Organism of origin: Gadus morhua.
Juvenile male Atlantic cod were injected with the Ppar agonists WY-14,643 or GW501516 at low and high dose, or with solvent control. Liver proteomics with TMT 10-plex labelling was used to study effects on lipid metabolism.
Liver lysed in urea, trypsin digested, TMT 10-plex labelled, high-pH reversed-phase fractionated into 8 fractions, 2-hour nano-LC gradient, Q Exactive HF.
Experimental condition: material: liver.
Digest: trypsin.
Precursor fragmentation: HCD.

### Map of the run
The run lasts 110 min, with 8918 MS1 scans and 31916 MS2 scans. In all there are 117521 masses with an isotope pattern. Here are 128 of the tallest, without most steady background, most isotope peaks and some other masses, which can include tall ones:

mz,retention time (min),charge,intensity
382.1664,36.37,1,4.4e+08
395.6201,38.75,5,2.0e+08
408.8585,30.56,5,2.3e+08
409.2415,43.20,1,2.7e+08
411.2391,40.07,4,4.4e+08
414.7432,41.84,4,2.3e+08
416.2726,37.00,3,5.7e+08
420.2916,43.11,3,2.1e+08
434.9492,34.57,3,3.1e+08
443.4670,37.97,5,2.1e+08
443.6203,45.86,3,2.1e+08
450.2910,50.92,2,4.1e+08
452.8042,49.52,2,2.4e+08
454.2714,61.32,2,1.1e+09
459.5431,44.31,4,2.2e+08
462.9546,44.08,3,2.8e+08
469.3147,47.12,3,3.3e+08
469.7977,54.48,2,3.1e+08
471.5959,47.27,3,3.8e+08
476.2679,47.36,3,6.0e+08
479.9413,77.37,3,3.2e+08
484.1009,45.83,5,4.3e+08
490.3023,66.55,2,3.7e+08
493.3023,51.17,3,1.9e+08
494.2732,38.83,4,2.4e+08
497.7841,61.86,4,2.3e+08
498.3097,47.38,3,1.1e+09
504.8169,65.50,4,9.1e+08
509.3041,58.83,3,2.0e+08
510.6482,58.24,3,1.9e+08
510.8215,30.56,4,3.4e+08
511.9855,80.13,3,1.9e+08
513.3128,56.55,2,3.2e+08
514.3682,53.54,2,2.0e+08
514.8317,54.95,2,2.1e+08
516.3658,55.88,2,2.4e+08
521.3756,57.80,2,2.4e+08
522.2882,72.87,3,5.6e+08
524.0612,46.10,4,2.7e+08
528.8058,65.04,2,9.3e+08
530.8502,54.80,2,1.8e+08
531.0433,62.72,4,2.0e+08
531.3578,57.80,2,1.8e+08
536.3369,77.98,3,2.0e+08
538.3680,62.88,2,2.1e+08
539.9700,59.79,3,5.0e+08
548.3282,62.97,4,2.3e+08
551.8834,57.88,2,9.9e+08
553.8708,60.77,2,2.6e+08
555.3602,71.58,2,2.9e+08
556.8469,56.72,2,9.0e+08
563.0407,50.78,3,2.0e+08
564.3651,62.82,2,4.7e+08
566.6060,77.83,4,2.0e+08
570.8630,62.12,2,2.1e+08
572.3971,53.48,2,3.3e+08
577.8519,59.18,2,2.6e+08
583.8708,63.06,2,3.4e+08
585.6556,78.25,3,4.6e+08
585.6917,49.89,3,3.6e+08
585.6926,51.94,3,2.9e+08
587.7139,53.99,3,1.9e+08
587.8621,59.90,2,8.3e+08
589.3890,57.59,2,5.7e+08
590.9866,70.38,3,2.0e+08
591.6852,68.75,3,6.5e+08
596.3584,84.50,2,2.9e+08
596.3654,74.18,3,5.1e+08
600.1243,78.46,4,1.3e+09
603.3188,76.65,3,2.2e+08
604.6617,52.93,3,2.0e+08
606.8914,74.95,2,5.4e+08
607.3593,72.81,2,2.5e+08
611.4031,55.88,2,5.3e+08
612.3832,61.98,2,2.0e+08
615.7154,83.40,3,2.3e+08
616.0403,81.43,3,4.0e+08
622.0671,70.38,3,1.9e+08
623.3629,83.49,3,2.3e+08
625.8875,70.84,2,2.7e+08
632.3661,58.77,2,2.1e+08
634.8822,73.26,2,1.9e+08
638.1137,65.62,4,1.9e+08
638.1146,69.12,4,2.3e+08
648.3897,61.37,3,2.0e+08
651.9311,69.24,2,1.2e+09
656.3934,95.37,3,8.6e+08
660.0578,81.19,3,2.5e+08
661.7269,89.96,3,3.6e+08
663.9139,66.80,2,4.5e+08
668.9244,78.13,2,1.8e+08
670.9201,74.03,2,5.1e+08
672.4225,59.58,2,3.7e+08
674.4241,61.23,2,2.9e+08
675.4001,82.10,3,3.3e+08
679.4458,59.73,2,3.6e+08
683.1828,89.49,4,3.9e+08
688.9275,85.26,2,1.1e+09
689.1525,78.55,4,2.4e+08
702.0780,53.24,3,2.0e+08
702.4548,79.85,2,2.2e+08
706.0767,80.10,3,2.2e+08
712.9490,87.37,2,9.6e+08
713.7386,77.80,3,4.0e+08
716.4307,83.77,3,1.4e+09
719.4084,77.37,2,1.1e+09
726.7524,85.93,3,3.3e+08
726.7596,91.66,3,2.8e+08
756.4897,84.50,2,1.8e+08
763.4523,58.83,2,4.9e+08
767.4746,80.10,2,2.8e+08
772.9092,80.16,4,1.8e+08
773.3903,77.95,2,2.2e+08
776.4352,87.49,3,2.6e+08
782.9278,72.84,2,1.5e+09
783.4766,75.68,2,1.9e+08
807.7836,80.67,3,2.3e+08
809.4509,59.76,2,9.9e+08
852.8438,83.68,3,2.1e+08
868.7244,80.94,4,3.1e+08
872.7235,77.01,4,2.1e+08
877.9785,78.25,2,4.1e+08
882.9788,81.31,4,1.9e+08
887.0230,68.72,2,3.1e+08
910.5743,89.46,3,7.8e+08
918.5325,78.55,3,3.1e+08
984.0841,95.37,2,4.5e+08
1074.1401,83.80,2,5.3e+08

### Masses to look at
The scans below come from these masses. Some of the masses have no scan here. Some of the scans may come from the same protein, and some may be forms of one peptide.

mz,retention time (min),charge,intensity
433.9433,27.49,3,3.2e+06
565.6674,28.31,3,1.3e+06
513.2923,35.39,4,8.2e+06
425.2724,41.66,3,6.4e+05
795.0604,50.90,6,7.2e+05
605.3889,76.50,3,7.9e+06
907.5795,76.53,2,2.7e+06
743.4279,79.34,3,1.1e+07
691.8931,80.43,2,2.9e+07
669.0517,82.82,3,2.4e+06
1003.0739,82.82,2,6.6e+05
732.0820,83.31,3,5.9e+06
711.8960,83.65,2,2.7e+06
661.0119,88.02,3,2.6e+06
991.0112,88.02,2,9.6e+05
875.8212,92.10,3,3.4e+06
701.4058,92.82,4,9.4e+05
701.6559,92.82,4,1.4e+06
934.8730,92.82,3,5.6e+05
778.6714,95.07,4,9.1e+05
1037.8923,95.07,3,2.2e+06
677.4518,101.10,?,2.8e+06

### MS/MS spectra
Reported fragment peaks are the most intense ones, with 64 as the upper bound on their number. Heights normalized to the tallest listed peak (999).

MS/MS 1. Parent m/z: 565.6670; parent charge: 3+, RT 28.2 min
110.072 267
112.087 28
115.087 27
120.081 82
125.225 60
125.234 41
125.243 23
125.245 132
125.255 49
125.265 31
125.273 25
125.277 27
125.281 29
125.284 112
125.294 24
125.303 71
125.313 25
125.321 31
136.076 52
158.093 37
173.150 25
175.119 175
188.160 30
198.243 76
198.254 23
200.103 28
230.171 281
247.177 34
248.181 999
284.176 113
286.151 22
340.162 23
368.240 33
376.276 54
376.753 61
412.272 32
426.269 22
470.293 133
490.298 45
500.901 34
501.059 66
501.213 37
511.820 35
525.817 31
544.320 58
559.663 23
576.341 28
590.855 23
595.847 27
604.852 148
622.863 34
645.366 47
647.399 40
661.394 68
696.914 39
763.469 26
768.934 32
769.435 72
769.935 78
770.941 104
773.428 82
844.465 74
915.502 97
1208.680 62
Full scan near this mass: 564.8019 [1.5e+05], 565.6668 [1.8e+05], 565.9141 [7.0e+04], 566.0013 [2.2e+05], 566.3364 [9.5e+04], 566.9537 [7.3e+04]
Shortlist:
#1 [+229.1629]-TRPPVAAGATGLAQR [very strong, 99%]
What each peak is: 112.087 imm(R-17) | 158.093 y1-17 | 175.119 y1 | 200.103 int. AAG | 230.171 tag ion | 284.176 b3-17^2 | 286.151 y2-17 | 426.269 b6^2 | 470.293 b2-17 | 490.298 b8^2 | 525.817 b9^2 | 544.320 y5 | 559.663 precursor-18^3 | 576.341 b10^2 | 595.847 b11-18^2 | 604.852 b11^2 | 645.366 y6 | 661.394 b12^2 | 696.914 b13^2 | 763.469 b5-17 | 773.428 y8 | 844.465 y9 | 915.502 y10

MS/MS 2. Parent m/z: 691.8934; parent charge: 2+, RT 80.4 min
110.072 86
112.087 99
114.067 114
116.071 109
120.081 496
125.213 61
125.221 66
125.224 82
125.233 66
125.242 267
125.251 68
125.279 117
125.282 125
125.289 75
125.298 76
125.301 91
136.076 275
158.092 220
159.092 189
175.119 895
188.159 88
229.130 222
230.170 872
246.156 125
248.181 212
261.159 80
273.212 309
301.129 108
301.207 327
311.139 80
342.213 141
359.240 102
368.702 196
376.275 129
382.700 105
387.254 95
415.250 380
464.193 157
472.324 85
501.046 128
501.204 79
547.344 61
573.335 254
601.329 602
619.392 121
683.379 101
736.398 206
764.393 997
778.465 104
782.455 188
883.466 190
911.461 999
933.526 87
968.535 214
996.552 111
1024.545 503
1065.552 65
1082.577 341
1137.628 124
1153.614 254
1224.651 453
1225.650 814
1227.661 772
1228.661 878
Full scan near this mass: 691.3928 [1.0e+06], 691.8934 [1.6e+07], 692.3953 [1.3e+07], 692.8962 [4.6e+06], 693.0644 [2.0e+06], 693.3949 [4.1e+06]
Shortlist:
#1 [+229.1629]-ANWYFLLAR [very strong, 99%]
What each peak is: 112.087 imm(R-17) | 120.081 imm(F) | 136.076 imm(Y) | 158.092 y1-17 | 159.092 imm(W) | 175.119 y1 | 229.130 y2-17 | 230.170 tag ion | 246.156 y2 | 261.159 int. FL | 273.212 a1 | 301.129 int. NW | 301.207 b1 | 311.139 int. YF | 342.213 y3-17 | 359.240 y3 | 387.254 a2 | 415.250 b2 | 464.193 int. NWY | 472.324 y4 | 573.335 a3 | 601.329 b3 | 619.392 y5 | 683.379 precursor-17^2 | 736.398 a4 | 764.393 b4 | 782.455 y6 | 883.466 a5 | 911.461 b5 | 968.535 y7 | 996.552 a6 | 1024.545 b6 | 1065.552 y8-17 | 1082.577 y8 | 1137.628 b7

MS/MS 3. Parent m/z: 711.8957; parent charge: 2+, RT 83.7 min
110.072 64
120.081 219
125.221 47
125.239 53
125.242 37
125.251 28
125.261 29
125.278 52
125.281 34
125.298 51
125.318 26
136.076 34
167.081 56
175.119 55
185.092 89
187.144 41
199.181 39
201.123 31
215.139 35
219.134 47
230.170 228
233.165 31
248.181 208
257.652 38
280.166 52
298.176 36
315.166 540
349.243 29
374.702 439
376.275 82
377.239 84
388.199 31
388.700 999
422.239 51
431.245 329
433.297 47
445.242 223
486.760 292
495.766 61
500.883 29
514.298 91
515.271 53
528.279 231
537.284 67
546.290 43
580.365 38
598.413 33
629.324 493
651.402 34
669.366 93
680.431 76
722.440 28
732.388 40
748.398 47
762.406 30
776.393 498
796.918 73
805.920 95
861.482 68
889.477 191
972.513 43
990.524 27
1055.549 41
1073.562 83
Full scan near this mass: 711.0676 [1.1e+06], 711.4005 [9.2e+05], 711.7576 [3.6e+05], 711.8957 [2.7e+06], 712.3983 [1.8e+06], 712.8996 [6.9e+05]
Shortlist:
#1 [+229.1629]-FHDFITTILS [strong, 95%]
What each peak is: 110.072 imm(H) | 120.081 imm(F) | 201.123 y2-18 | 219.134 y2 | 230.170 tag ion | 349.243 a1 | 377.239 b1 | 445.242 b5^2 | 486.760 b6-18^2 | 495.766 b6^2 | 514.298 b2 | 537.284 b7-18^2 | 546.290 b7^2 | 629.324 b3 | 748.398 a4 | 776.393 b4 | 861.482 a5 | 889.477 b5 | 972.513 b6-18 | 990.524 b6 | 1073.562 b7-18

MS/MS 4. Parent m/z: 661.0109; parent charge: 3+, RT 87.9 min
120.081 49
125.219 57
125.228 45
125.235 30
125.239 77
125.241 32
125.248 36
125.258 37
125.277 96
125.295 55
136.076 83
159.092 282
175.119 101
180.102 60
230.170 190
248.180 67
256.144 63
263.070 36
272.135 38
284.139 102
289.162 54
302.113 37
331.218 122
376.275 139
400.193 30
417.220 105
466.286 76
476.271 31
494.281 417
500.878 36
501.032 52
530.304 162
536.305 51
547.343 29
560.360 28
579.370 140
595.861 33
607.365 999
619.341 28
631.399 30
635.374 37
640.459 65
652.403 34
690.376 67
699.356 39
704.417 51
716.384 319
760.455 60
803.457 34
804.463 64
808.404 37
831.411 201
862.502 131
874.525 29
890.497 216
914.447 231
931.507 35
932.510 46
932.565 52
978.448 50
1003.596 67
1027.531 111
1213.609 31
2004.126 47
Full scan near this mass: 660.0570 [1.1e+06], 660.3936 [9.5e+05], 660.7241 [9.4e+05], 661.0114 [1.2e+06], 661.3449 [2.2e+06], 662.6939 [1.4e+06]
Shortlist:
#1 [+229.1629]-TYLPWLM[+15.9949]DWLQNR [very strong, 99%]
What each peak is: 136.076 imm(Y) | 159.092 imm(W) | 175.119 y1 | 230.170 tag ion | 256.144 int. PW-28 | 263.070 int. M[+15.9949]D | 272.135 y2-17 | 284.139 int. PW | 289.162 y2 | 302.113 int. DW | 331.218 b1 | 400.193 y3-17 | 417.220 y3 | 466.286 a2 | 476.271 b2-18 | 494.281 b2 | 530.304 y4 | 579.370 a3 | 607.365 b3 | 699.356 y5-17 | 704.417 b4 | 716.384 y5 | 831.411 y6 | 862.502 a5 | 890.497 b5 | 914.447 y7-64 | 978.448 y7 | 1027.531 y8-64 | 1213.609 y9-64
Probably co-isolated: [+229.1629]-FGANAILGVSLAVC[+57.0215]K[+229.1629], charge 3, m/z 660.06; its peaks: 376.275 y1 | 536.305 y2 | 619.341 b4 | 635.374 y3 | 690.376 b5 | 803.457 b6

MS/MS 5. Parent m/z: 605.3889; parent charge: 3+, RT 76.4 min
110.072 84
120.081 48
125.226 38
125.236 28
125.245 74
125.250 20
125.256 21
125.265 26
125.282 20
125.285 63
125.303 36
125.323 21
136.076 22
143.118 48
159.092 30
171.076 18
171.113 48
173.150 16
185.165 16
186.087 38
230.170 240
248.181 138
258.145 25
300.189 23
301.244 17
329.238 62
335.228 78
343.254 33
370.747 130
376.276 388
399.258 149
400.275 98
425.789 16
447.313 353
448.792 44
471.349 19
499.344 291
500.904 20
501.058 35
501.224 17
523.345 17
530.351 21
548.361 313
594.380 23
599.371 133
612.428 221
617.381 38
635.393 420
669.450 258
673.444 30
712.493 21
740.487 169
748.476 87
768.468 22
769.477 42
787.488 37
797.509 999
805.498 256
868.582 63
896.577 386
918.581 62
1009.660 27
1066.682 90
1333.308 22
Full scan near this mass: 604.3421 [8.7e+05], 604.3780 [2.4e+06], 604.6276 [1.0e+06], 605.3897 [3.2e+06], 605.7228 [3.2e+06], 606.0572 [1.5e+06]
Shortlist:
#1 [+229.1629]-VAVIGAGVIGLSTAK[+229.1629] [very strong, 99%]
What each peak is: 143.118 int. AV-28 | 171.113 int. AV | 186.087 int. GAG | 230.170 tag ion | 258.145 int. GLS | 301.244 a1 | 329.238 b1 | 376.276 y1 | 400.275 b2 | 447.313 y2 | 471.349 a3 | 499.344 b3 | 530.351 y3-18 | 548.361 y3 | 612.428 b4 | 617.381 y4-18 | 635.393 y4 | 669.450 b5 | 712.493 a6 | 740.487 b6 | 748.476 y5 | 787.488 y6-18 | 797.509 b7 | 805.498 y6 | 868.582 a8 | 896.577 b8 | 918.581 y7 | 1009.660 b9 | 1066.682 b10

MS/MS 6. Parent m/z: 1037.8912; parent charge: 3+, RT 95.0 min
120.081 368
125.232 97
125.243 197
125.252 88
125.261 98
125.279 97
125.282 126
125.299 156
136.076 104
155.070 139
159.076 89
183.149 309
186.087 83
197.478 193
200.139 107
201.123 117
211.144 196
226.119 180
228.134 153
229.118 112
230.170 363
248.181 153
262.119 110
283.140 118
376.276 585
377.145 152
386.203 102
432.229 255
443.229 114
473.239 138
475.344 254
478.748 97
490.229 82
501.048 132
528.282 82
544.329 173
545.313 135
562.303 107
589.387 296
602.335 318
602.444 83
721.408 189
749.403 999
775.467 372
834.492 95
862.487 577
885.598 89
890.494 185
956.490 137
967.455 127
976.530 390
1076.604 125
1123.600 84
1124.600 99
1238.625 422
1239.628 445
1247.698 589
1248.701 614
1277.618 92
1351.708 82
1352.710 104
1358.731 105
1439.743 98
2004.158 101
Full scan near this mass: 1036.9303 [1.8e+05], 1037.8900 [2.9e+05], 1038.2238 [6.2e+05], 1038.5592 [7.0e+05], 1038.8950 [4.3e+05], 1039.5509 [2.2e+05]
Shortlist:
#1 [+229.1629]-SDLGFINFDLSANLQPIFDWNVK[+229.1629] [very strong, 99%]
What each peak is: 120.081 imm(F) | 159.076 int. SA | 183.149 int. PI-28 | 186.087 int. AN | 200.139 int. IN-28 | 201.123 int. LS | 211.144 int. PI | 226.119 int. QP | 228.134 int. IN | 229.118 int. DL | 230.170 tag ion | 262.119 int. NF | 376.276 y1 | 377.145 int. NFD | 386.203 int. LSAN | 432.229 b2 | 473.239 int. PIFD | 475.344 y2 | 490.229 int. INFD | 545.313 b3 | 589.387 y3 | 602.335 b4 | 721.408 a5 | 749.403 b5 | 775.467 y4 | 834.492 a6 | 862.487 b6 | 890.494 y5 | 976.530 b7 | 1123.600 b8 | 1124.600 b8 iso1 | 1238.625 b9 | 1239.628 b9 iso1 | 1247.698 y8 | 1248.701 y8 iso1 | 1351.708 b10 | 1352.710 b10 iso1 | 1358.731 y9-17

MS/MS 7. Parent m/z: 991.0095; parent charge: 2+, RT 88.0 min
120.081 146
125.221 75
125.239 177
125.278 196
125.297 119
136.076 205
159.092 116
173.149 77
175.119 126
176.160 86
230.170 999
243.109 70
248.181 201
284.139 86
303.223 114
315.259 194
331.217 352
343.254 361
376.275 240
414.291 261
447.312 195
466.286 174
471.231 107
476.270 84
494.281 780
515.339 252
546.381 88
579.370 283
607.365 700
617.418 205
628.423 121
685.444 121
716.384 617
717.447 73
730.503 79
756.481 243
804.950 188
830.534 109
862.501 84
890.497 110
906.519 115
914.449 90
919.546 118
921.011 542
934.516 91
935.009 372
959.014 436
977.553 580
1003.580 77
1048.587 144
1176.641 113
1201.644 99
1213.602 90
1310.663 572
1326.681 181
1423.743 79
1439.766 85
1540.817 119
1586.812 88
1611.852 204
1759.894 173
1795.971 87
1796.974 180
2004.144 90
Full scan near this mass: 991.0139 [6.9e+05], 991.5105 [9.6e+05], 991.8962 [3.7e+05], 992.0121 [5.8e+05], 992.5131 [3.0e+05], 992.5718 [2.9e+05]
The same neutral mass as scan 4, in a different charge state and at about the same time. The peaks in common include scan 4's b1, b2, b3, b5, y1 and y5.
Shortlist:
#1 [+229.1629]-TYLPWLM[+15.9949]DWLQNR [very strong, 99%]
What each peak is: 136.076 imm(Y) | 159.092 imm(W) | 175.119 y1 | 230.170 tag ion | 303.223 a1 | 331.217 b1 | 466.286 a2 | 476.270 b2-18 | 494.281 b2 | 579.370 a3 | 607.365 b3 | 716.384 y5 | 862.501 a5 | 890.497 b5 | 914.449 y7-64 | 959.014 precursor-64^2 | 1003.580 b6 | 1201.644 b8-64 | 1213.602 y9-64 | 1310.663 y10-64 | 1423.743 y11-64 | 1586.812 y12-64

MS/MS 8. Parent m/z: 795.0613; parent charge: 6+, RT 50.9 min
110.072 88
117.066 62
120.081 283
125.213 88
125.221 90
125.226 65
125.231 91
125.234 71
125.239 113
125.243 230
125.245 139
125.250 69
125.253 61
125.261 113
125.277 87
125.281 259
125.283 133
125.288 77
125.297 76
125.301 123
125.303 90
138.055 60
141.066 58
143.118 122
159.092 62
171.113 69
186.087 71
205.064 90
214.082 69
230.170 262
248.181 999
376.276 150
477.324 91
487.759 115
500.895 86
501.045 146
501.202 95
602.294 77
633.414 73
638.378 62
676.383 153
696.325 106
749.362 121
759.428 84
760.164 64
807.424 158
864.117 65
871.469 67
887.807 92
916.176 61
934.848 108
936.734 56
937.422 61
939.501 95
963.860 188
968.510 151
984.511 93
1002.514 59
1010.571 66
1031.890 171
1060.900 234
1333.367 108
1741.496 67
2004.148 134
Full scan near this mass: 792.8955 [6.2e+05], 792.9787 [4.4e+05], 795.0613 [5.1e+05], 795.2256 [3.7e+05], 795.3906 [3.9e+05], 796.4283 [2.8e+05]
Shortlist: no confident match

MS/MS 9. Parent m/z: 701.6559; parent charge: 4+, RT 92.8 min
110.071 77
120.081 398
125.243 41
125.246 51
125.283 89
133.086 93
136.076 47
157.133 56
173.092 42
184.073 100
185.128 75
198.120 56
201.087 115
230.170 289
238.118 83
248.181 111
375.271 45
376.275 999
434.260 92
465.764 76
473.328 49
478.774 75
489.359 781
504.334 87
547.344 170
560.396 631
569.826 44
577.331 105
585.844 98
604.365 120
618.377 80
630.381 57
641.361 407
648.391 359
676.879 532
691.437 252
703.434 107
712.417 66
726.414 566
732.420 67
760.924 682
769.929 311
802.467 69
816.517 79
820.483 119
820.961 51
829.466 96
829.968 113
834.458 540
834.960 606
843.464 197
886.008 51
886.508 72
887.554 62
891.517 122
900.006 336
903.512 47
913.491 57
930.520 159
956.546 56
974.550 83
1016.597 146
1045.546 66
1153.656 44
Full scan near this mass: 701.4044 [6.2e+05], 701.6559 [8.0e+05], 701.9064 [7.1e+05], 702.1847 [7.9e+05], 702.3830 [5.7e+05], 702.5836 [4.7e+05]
Shortlist:
#1 [+229.1629]-AFGVVIAEHQAVSFLLAEMALK[+229.1629] as its M+1 isotope [strong, 95%]
What each peak is: 110.071 imm(H) | 120.081 imm(F) | 157.133 int. IA-28 | 173.092 int. AE-28 | 185.128 int. IA | 201.087 int. AE | 230.170 tag ion | 376.275 y1 | 489.359 y2 | 560.396 y3 | 577.331 b9^2 | 604.365 b4 | 641.361 b10^2 | 676.879 b11^2 | 691.437 y4 | 703.434 b5 | 726.414 b12^2 | 760.924 b13-18^2 | 769.929 b13^2 | 802.467 y5-18 | 816.517 b6 | 820.483 y5 | 834.458 b14-18^2 | 834.960 b14-18^2 iso1 | 843.464 b14^2 | 887.554 b7 | 891.517 y6 | 900.006 b15^2 | 956.546 b16^2 | 1016.597 b8 | 1153.656 b9

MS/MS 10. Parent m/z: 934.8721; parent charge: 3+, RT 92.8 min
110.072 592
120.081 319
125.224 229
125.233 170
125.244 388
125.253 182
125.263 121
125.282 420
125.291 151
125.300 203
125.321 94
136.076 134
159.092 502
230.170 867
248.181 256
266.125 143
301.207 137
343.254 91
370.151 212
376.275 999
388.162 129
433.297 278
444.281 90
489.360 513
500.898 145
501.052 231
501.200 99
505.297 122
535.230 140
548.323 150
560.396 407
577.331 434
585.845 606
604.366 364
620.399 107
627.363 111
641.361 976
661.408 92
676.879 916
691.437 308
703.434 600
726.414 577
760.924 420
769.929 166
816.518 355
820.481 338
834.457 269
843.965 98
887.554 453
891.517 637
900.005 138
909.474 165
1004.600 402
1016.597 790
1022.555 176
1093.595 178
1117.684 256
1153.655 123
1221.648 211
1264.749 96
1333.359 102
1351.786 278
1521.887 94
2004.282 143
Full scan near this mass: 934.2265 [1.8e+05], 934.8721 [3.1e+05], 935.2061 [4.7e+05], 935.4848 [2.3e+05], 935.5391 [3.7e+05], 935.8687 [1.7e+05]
Shortlist:
#1 [+229.1629]-AFGVVIAEHQAVSFLLAEMALK[+229.1629] [very strong, 99%]
What each peak is: 110.072 imm(H) | 120.081 imm(F) | 230.170 tag ion | 266.125 int. HQ | 301.207 b1 | 376.275 y1 | 489.360 y2 | 505.297 b3 | 560.396 y3 | 577.331 b9^2 | 604.366 b4 | 641.361 b10^2 | 676.879 b11^2 | 691.437 y4 | 703.434 b5 | 726.414 b12^2 | 760.924 b13-18^2 | 769.929 b13^2 | 816.518 b6 | 820.481 y5 | 834.457 b14-18^2 | 887.554 b7 | 891.517 y6 | 900.005 b15^2 | 1004.600 y7 | 1016.597 b8 | 1117.684 y8 | 1153.655 b9 | 1264.749 y9 | 1351.786 y10 | 1521.887 y12

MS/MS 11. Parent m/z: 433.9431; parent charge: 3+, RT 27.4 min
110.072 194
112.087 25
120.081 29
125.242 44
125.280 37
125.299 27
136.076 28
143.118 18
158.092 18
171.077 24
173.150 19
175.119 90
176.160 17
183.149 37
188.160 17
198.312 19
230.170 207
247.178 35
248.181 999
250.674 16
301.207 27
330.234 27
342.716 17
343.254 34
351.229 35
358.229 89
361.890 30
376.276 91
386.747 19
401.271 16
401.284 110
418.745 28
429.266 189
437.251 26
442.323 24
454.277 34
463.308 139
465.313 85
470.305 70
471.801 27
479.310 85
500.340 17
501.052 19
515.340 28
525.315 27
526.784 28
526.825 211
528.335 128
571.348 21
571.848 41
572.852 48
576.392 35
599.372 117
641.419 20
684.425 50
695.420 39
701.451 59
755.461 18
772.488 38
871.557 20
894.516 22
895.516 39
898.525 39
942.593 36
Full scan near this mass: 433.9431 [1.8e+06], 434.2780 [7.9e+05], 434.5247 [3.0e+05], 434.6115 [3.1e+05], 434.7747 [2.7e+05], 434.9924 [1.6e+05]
Shortlist: not identified

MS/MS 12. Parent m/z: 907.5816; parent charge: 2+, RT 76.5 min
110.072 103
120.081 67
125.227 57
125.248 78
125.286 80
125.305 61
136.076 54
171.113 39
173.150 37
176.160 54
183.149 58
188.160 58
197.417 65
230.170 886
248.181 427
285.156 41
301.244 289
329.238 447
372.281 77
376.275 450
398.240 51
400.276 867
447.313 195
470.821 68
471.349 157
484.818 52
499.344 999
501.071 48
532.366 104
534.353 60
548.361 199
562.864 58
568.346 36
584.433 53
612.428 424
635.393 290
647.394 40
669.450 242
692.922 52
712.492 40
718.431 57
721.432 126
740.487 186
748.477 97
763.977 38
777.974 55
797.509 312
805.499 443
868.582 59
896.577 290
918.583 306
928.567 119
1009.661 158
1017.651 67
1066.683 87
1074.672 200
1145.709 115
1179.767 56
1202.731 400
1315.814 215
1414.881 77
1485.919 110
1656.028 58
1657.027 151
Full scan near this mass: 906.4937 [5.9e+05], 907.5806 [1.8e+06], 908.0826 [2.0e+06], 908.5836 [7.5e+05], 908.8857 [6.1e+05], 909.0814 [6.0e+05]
Same neutral mass as scan 5, in a different charge state and at about the same time. The peaks in common include that scan's b10, y1, y2, y3, y4, y5, y6 and y7.
Shortlist:
#1 [+229.1629]-VAVIGAGVIGLSTAK[+229.1629] [very strong, 99%]
What each peak is: 171.113 int. AV | 230.170 tag ion | 285.156 int. GAGV | 301.244 a1 | 329.238 b1 | 372.281 a2 | 376.275 y1 | 400.276 b2 | 447.313 y2 | 471.349 a3 | 499.344 b3 | 548.361 y3 | 584.433 a4 | 612.428 b4 | 635.393 y4 | 669.450 b5 | 712.492 a6 | 740.487 b6 | 748.477 y5 | 797.509 b7 | 805.499 y6 | 868.582 a8 | 896.577 b8 | 918.583 y7 | 1009.661 b9 | 1017.651 y8 | 1066.683 b10 | 1074.672 y9 | 1145.709 y10 | 1179.767 b11 | 1202.731 y11 | 1315.814 y12 | 1414.881 y13 | 1485.919 y14

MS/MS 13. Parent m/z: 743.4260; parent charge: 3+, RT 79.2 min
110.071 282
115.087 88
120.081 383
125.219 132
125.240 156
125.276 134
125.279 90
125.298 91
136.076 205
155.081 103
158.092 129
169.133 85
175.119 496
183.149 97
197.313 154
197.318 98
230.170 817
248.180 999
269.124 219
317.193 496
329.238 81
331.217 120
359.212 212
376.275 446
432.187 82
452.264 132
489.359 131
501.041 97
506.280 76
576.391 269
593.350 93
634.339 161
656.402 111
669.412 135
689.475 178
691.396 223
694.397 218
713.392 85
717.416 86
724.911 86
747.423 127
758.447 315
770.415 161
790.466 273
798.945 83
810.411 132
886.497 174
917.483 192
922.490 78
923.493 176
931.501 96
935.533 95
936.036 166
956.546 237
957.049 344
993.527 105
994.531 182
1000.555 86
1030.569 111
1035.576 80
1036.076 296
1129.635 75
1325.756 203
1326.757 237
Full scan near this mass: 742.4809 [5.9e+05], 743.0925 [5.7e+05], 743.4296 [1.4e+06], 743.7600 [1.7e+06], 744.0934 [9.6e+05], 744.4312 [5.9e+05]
Shortlist:
#1 [+229.1629]-EAGFLRPVVIFGPIADAAR [strong, 90%]
What each peak is: 120.081 imm(F) | 158.092 y1-17 | 175.119 y1 | 230.170 tag ion | 317.193 y3 | 331.217 a1 | 359.212 b1 | 452.264 b6^2 | 634.339 b4 | 656.402 b10^2 | 713.392 y7 | 747.423 b5 | 758.447 b12^2 | 770.415 y8 | 886.497 b6-17 | 917.483 y9 | 935.533 y18^2 | 936.036 y18^2 iso1 | 956.546 b16^2 | 957.049 b16^2 iso1 | 1030.569 y10 | 1129.635 y11 | 1325.756 y13 | 1326.757 y13 iso1

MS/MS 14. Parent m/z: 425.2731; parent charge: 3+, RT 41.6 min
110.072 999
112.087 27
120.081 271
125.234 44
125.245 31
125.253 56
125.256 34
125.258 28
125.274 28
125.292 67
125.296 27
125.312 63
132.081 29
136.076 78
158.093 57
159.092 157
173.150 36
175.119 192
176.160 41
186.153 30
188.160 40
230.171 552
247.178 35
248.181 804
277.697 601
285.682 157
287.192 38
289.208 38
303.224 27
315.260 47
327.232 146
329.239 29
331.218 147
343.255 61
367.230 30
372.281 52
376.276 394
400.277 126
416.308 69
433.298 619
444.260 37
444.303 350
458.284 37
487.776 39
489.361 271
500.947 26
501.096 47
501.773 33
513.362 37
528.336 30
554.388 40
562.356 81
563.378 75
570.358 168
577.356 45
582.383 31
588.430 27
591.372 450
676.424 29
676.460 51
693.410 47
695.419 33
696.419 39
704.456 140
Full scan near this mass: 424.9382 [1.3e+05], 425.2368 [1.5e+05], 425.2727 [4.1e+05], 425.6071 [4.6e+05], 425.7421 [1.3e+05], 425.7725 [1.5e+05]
Shortlist:
#1 [+229.1629]-TIFLHGK[+229.1629] [moderate, 80%]
#2 anything else [very weak, 20%]
What each peak is: 110.072 imm(H) | 120.081 imm(F) | 230.171 tag ion | 285.682 y3^2 | 303.224 a1 | 331.218 b1 | 376.276 y1 | 416.308 a2 | 433.298 y2 | 444.303 b2 | 563.378 a3 | 570.358 y3 | 591.372 b3 | 676.460 a4 | 704.456 b4

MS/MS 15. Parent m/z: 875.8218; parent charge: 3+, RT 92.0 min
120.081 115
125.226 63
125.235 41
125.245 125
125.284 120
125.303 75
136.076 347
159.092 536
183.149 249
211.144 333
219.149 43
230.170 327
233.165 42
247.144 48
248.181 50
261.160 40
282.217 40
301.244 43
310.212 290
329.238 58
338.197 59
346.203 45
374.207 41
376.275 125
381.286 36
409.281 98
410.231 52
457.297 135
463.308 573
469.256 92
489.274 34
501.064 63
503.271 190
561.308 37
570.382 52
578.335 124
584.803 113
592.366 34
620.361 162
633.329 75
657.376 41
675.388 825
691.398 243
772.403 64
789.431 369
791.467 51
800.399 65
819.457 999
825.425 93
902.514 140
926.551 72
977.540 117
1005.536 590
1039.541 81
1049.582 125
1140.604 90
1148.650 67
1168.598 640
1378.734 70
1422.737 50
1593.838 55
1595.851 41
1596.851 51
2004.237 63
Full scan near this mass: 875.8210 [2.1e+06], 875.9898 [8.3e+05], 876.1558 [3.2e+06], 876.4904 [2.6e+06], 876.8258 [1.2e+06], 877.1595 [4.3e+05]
Shortlist:
#1 [+229.1629]-LNYAQWYPIVVFLNPDSK[+229.1629] [very strong, 99%]
What each peak is: 120.081 imm(F) | 136.076 imm(Y) | 159.092 imm(W) | 183.149 int. PI-28 | 211.144 int. PI | 219.149 int. VF-28 | 230.170 tag ion | 233.165 int. FL-28 | 247.144 int. VF | 261.160 int. FL | 310.212 int. PIV | 338.197 y4^2 | 374.207 int. YPI | 376.275 y1 | 409.281 int. PIVV | 457.297 b2 | 463.308 y2 | 561.308 y3-17 | 578.335 y3 | 592.366 a3 | 620.361 b3 | 657.376 y4-18 | 675.388 y4 | 691.398 b4 | 772.403 y5-17 | 789.431 y5 | 791.467 a5 | 819.457 b5 | 902.514 y6 | 977.540 a6 | 1005.536 b6 | 1049.582 y7 | 1140.604 a7 | 1148.650 y8 | 1168.598 b7 | 1378.734 b9

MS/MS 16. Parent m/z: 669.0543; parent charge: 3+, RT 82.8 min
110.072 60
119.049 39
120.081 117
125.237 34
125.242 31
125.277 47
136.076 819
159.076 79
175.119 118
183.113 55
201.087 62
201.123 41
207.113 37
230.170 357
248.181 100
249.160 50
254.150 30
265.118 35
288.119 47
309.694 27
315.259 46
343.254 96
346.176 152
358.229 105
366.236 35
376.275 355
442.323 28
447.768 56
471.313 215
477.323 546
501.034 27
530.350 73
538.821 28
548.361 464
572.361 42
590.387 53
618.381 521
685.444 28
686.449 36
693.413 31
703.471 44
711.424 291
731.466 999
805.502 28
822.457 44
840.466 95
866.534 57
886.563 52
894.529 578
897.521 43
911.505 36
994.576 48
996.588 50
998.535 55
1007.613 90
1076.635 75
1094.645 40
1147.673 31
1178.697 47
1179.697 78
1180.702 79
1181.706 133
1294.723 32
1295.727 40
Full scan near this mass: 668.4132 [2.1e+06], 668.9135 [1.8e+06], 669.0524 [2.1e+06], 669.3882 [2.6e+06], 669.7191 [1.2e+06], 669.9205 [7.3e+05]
Shortlist:
#1 [+229.1629]-QLFLYLSAEYATK[+229.1629] [very strong, 99%]
What each peak is: 120.081 imm(F) | 136.076 imm(Y) | 159.076 int. SA | 183.113 int. LS-18 | 201.087 int. AE | 201.123 int. LS | 230.170 tag ion | 288.119 int. SAE | 358.229 b1 | 376.275 y1 | 471.313 b2 | 477.323 y2 | 530.350 y3-18 | 548.361 y3 | 590.387 a3 | 618.381 b3 | 693.413 y4-18 | 703.471 a4 | 711.424 y4 | 731.466 b4 | 822.457 y5-18 | 840.466 y5 | 866.534 a5 | 894.529 b5 | 911.505 y6 | 998.535 y7 | 1007.613 b6 | 1076.635 b7-18 | 1094.645 b7 | 1147.673 b8-18 | 1294.723 b9 | 1295.727 b9 iso1

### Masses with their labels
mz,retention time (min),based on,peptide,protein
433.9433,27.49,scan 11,unassigned,-
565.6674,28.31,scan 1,[+229.1629]-TRPPVAAGATGLAQR,ACADM
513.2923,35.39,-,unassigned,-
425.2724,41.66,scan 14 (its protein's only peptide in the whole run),[+229.1629]-TIFLHGK[+229.1629] (uncertain),"dcps, if the peptide is right (rests on one peptide)"
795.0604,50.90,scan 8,unassigned,-
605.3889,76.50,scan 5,[+229.1629]-VAVIGAGVIGLSTAK[+229.1629],DAO
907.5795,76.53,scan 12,[+229.1629]-VAVIGAGVIGLSTAK[+229.1629],DAO
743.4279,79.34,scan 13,[+229.1629]-EAGFLRPVVIFGPIADAAR,tjp1a
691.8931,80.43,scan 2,[+229.1629]-ANWYFLLAR,ACADM
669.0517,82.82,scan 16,[+229.1629]-QLFLYLSAEYATK[+229.1629],Signal peptidase complex subunit 3 (A0A8C5CYX0)
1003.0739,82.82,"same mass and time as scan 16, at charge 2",[+229.1629]-QLFLYLSAEYATK[+229.1629],Signal peptidase complex subunit 3 (A0A8C5CYX0)
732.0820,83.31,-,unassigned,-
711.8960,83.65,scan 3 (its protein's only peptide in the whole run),[+229.1629]-FHDFITTILS,Phosphatidylinositol 5-phosphate 4-kinase type-2 alpha (A0A8C5AW56) (rests on one peptide)
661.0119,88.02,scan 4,[+229.1629]-TYLPWLM[+15.9949]DWLQNR,DAO
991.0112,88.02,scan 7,[+229.1629]-TYLPWLM[+15.9949]DWLQNR,DAO
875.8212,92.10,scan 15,[+229.1629]-LNYAQWYPIVVFLNPDSK[+229.1629],tjp1a
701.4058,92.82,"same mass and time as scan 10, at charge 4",[+229.1629]-AFGVVIAEHQAVSFLLAEMALK[+229.1629],ACADM
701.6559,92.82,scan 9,[+229.1629]-AFGVVIAEHQAVSFLLAEMALK[+229.1629] as its M+1 isotope,ACADM
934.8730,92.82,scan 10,[+229.1629]-AFGVVIAEHQAVSFLLAEMALK[+229.1629],ACADM
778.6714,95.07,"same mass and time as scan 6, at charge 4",[+229.1629]-SDLGFINFDLSANLQPIFDWNVK[+229.1629],Signal peptidase complex subunit 3 (A0A8C5CYX0)
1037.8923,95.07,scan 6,[+229.1629]-SDLGFINFDLSANLQPIFDWNVK[+229.1629],Signal peptidase complex subunit 3 (A0A8C5CYX0)
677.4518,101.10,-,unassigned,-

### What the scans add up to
- Scans 1, 2, 9 and 10: 3 peptides of Medium-chain specific acyl-CoA dehydrogenase, mitochondrial (ACADM, A0A8C5CFE0). These scans cover residues 212-220, 294-308 and 322-343 of its 435 residues.
- Scans 4, 5, 7 and 12: 2 peptides of D-amino-acid oxidase (DAO, A0A8C5FH32). These scans cover residues 29-43 and 169-181 of its 371 residues.
- Scans 6 and 16: 2 peptides of Signal peptidase complex subunit 3 (A0A8C5CYX0). These scans cover residues 119-154 of its 238 residues.
- Scans 13 and 15: 2 peptides of Tight junction protein 1a (tjp1a, A0A8C5CNX4). These scans cover residues 753-771 and 838-855 of its 1880 residues.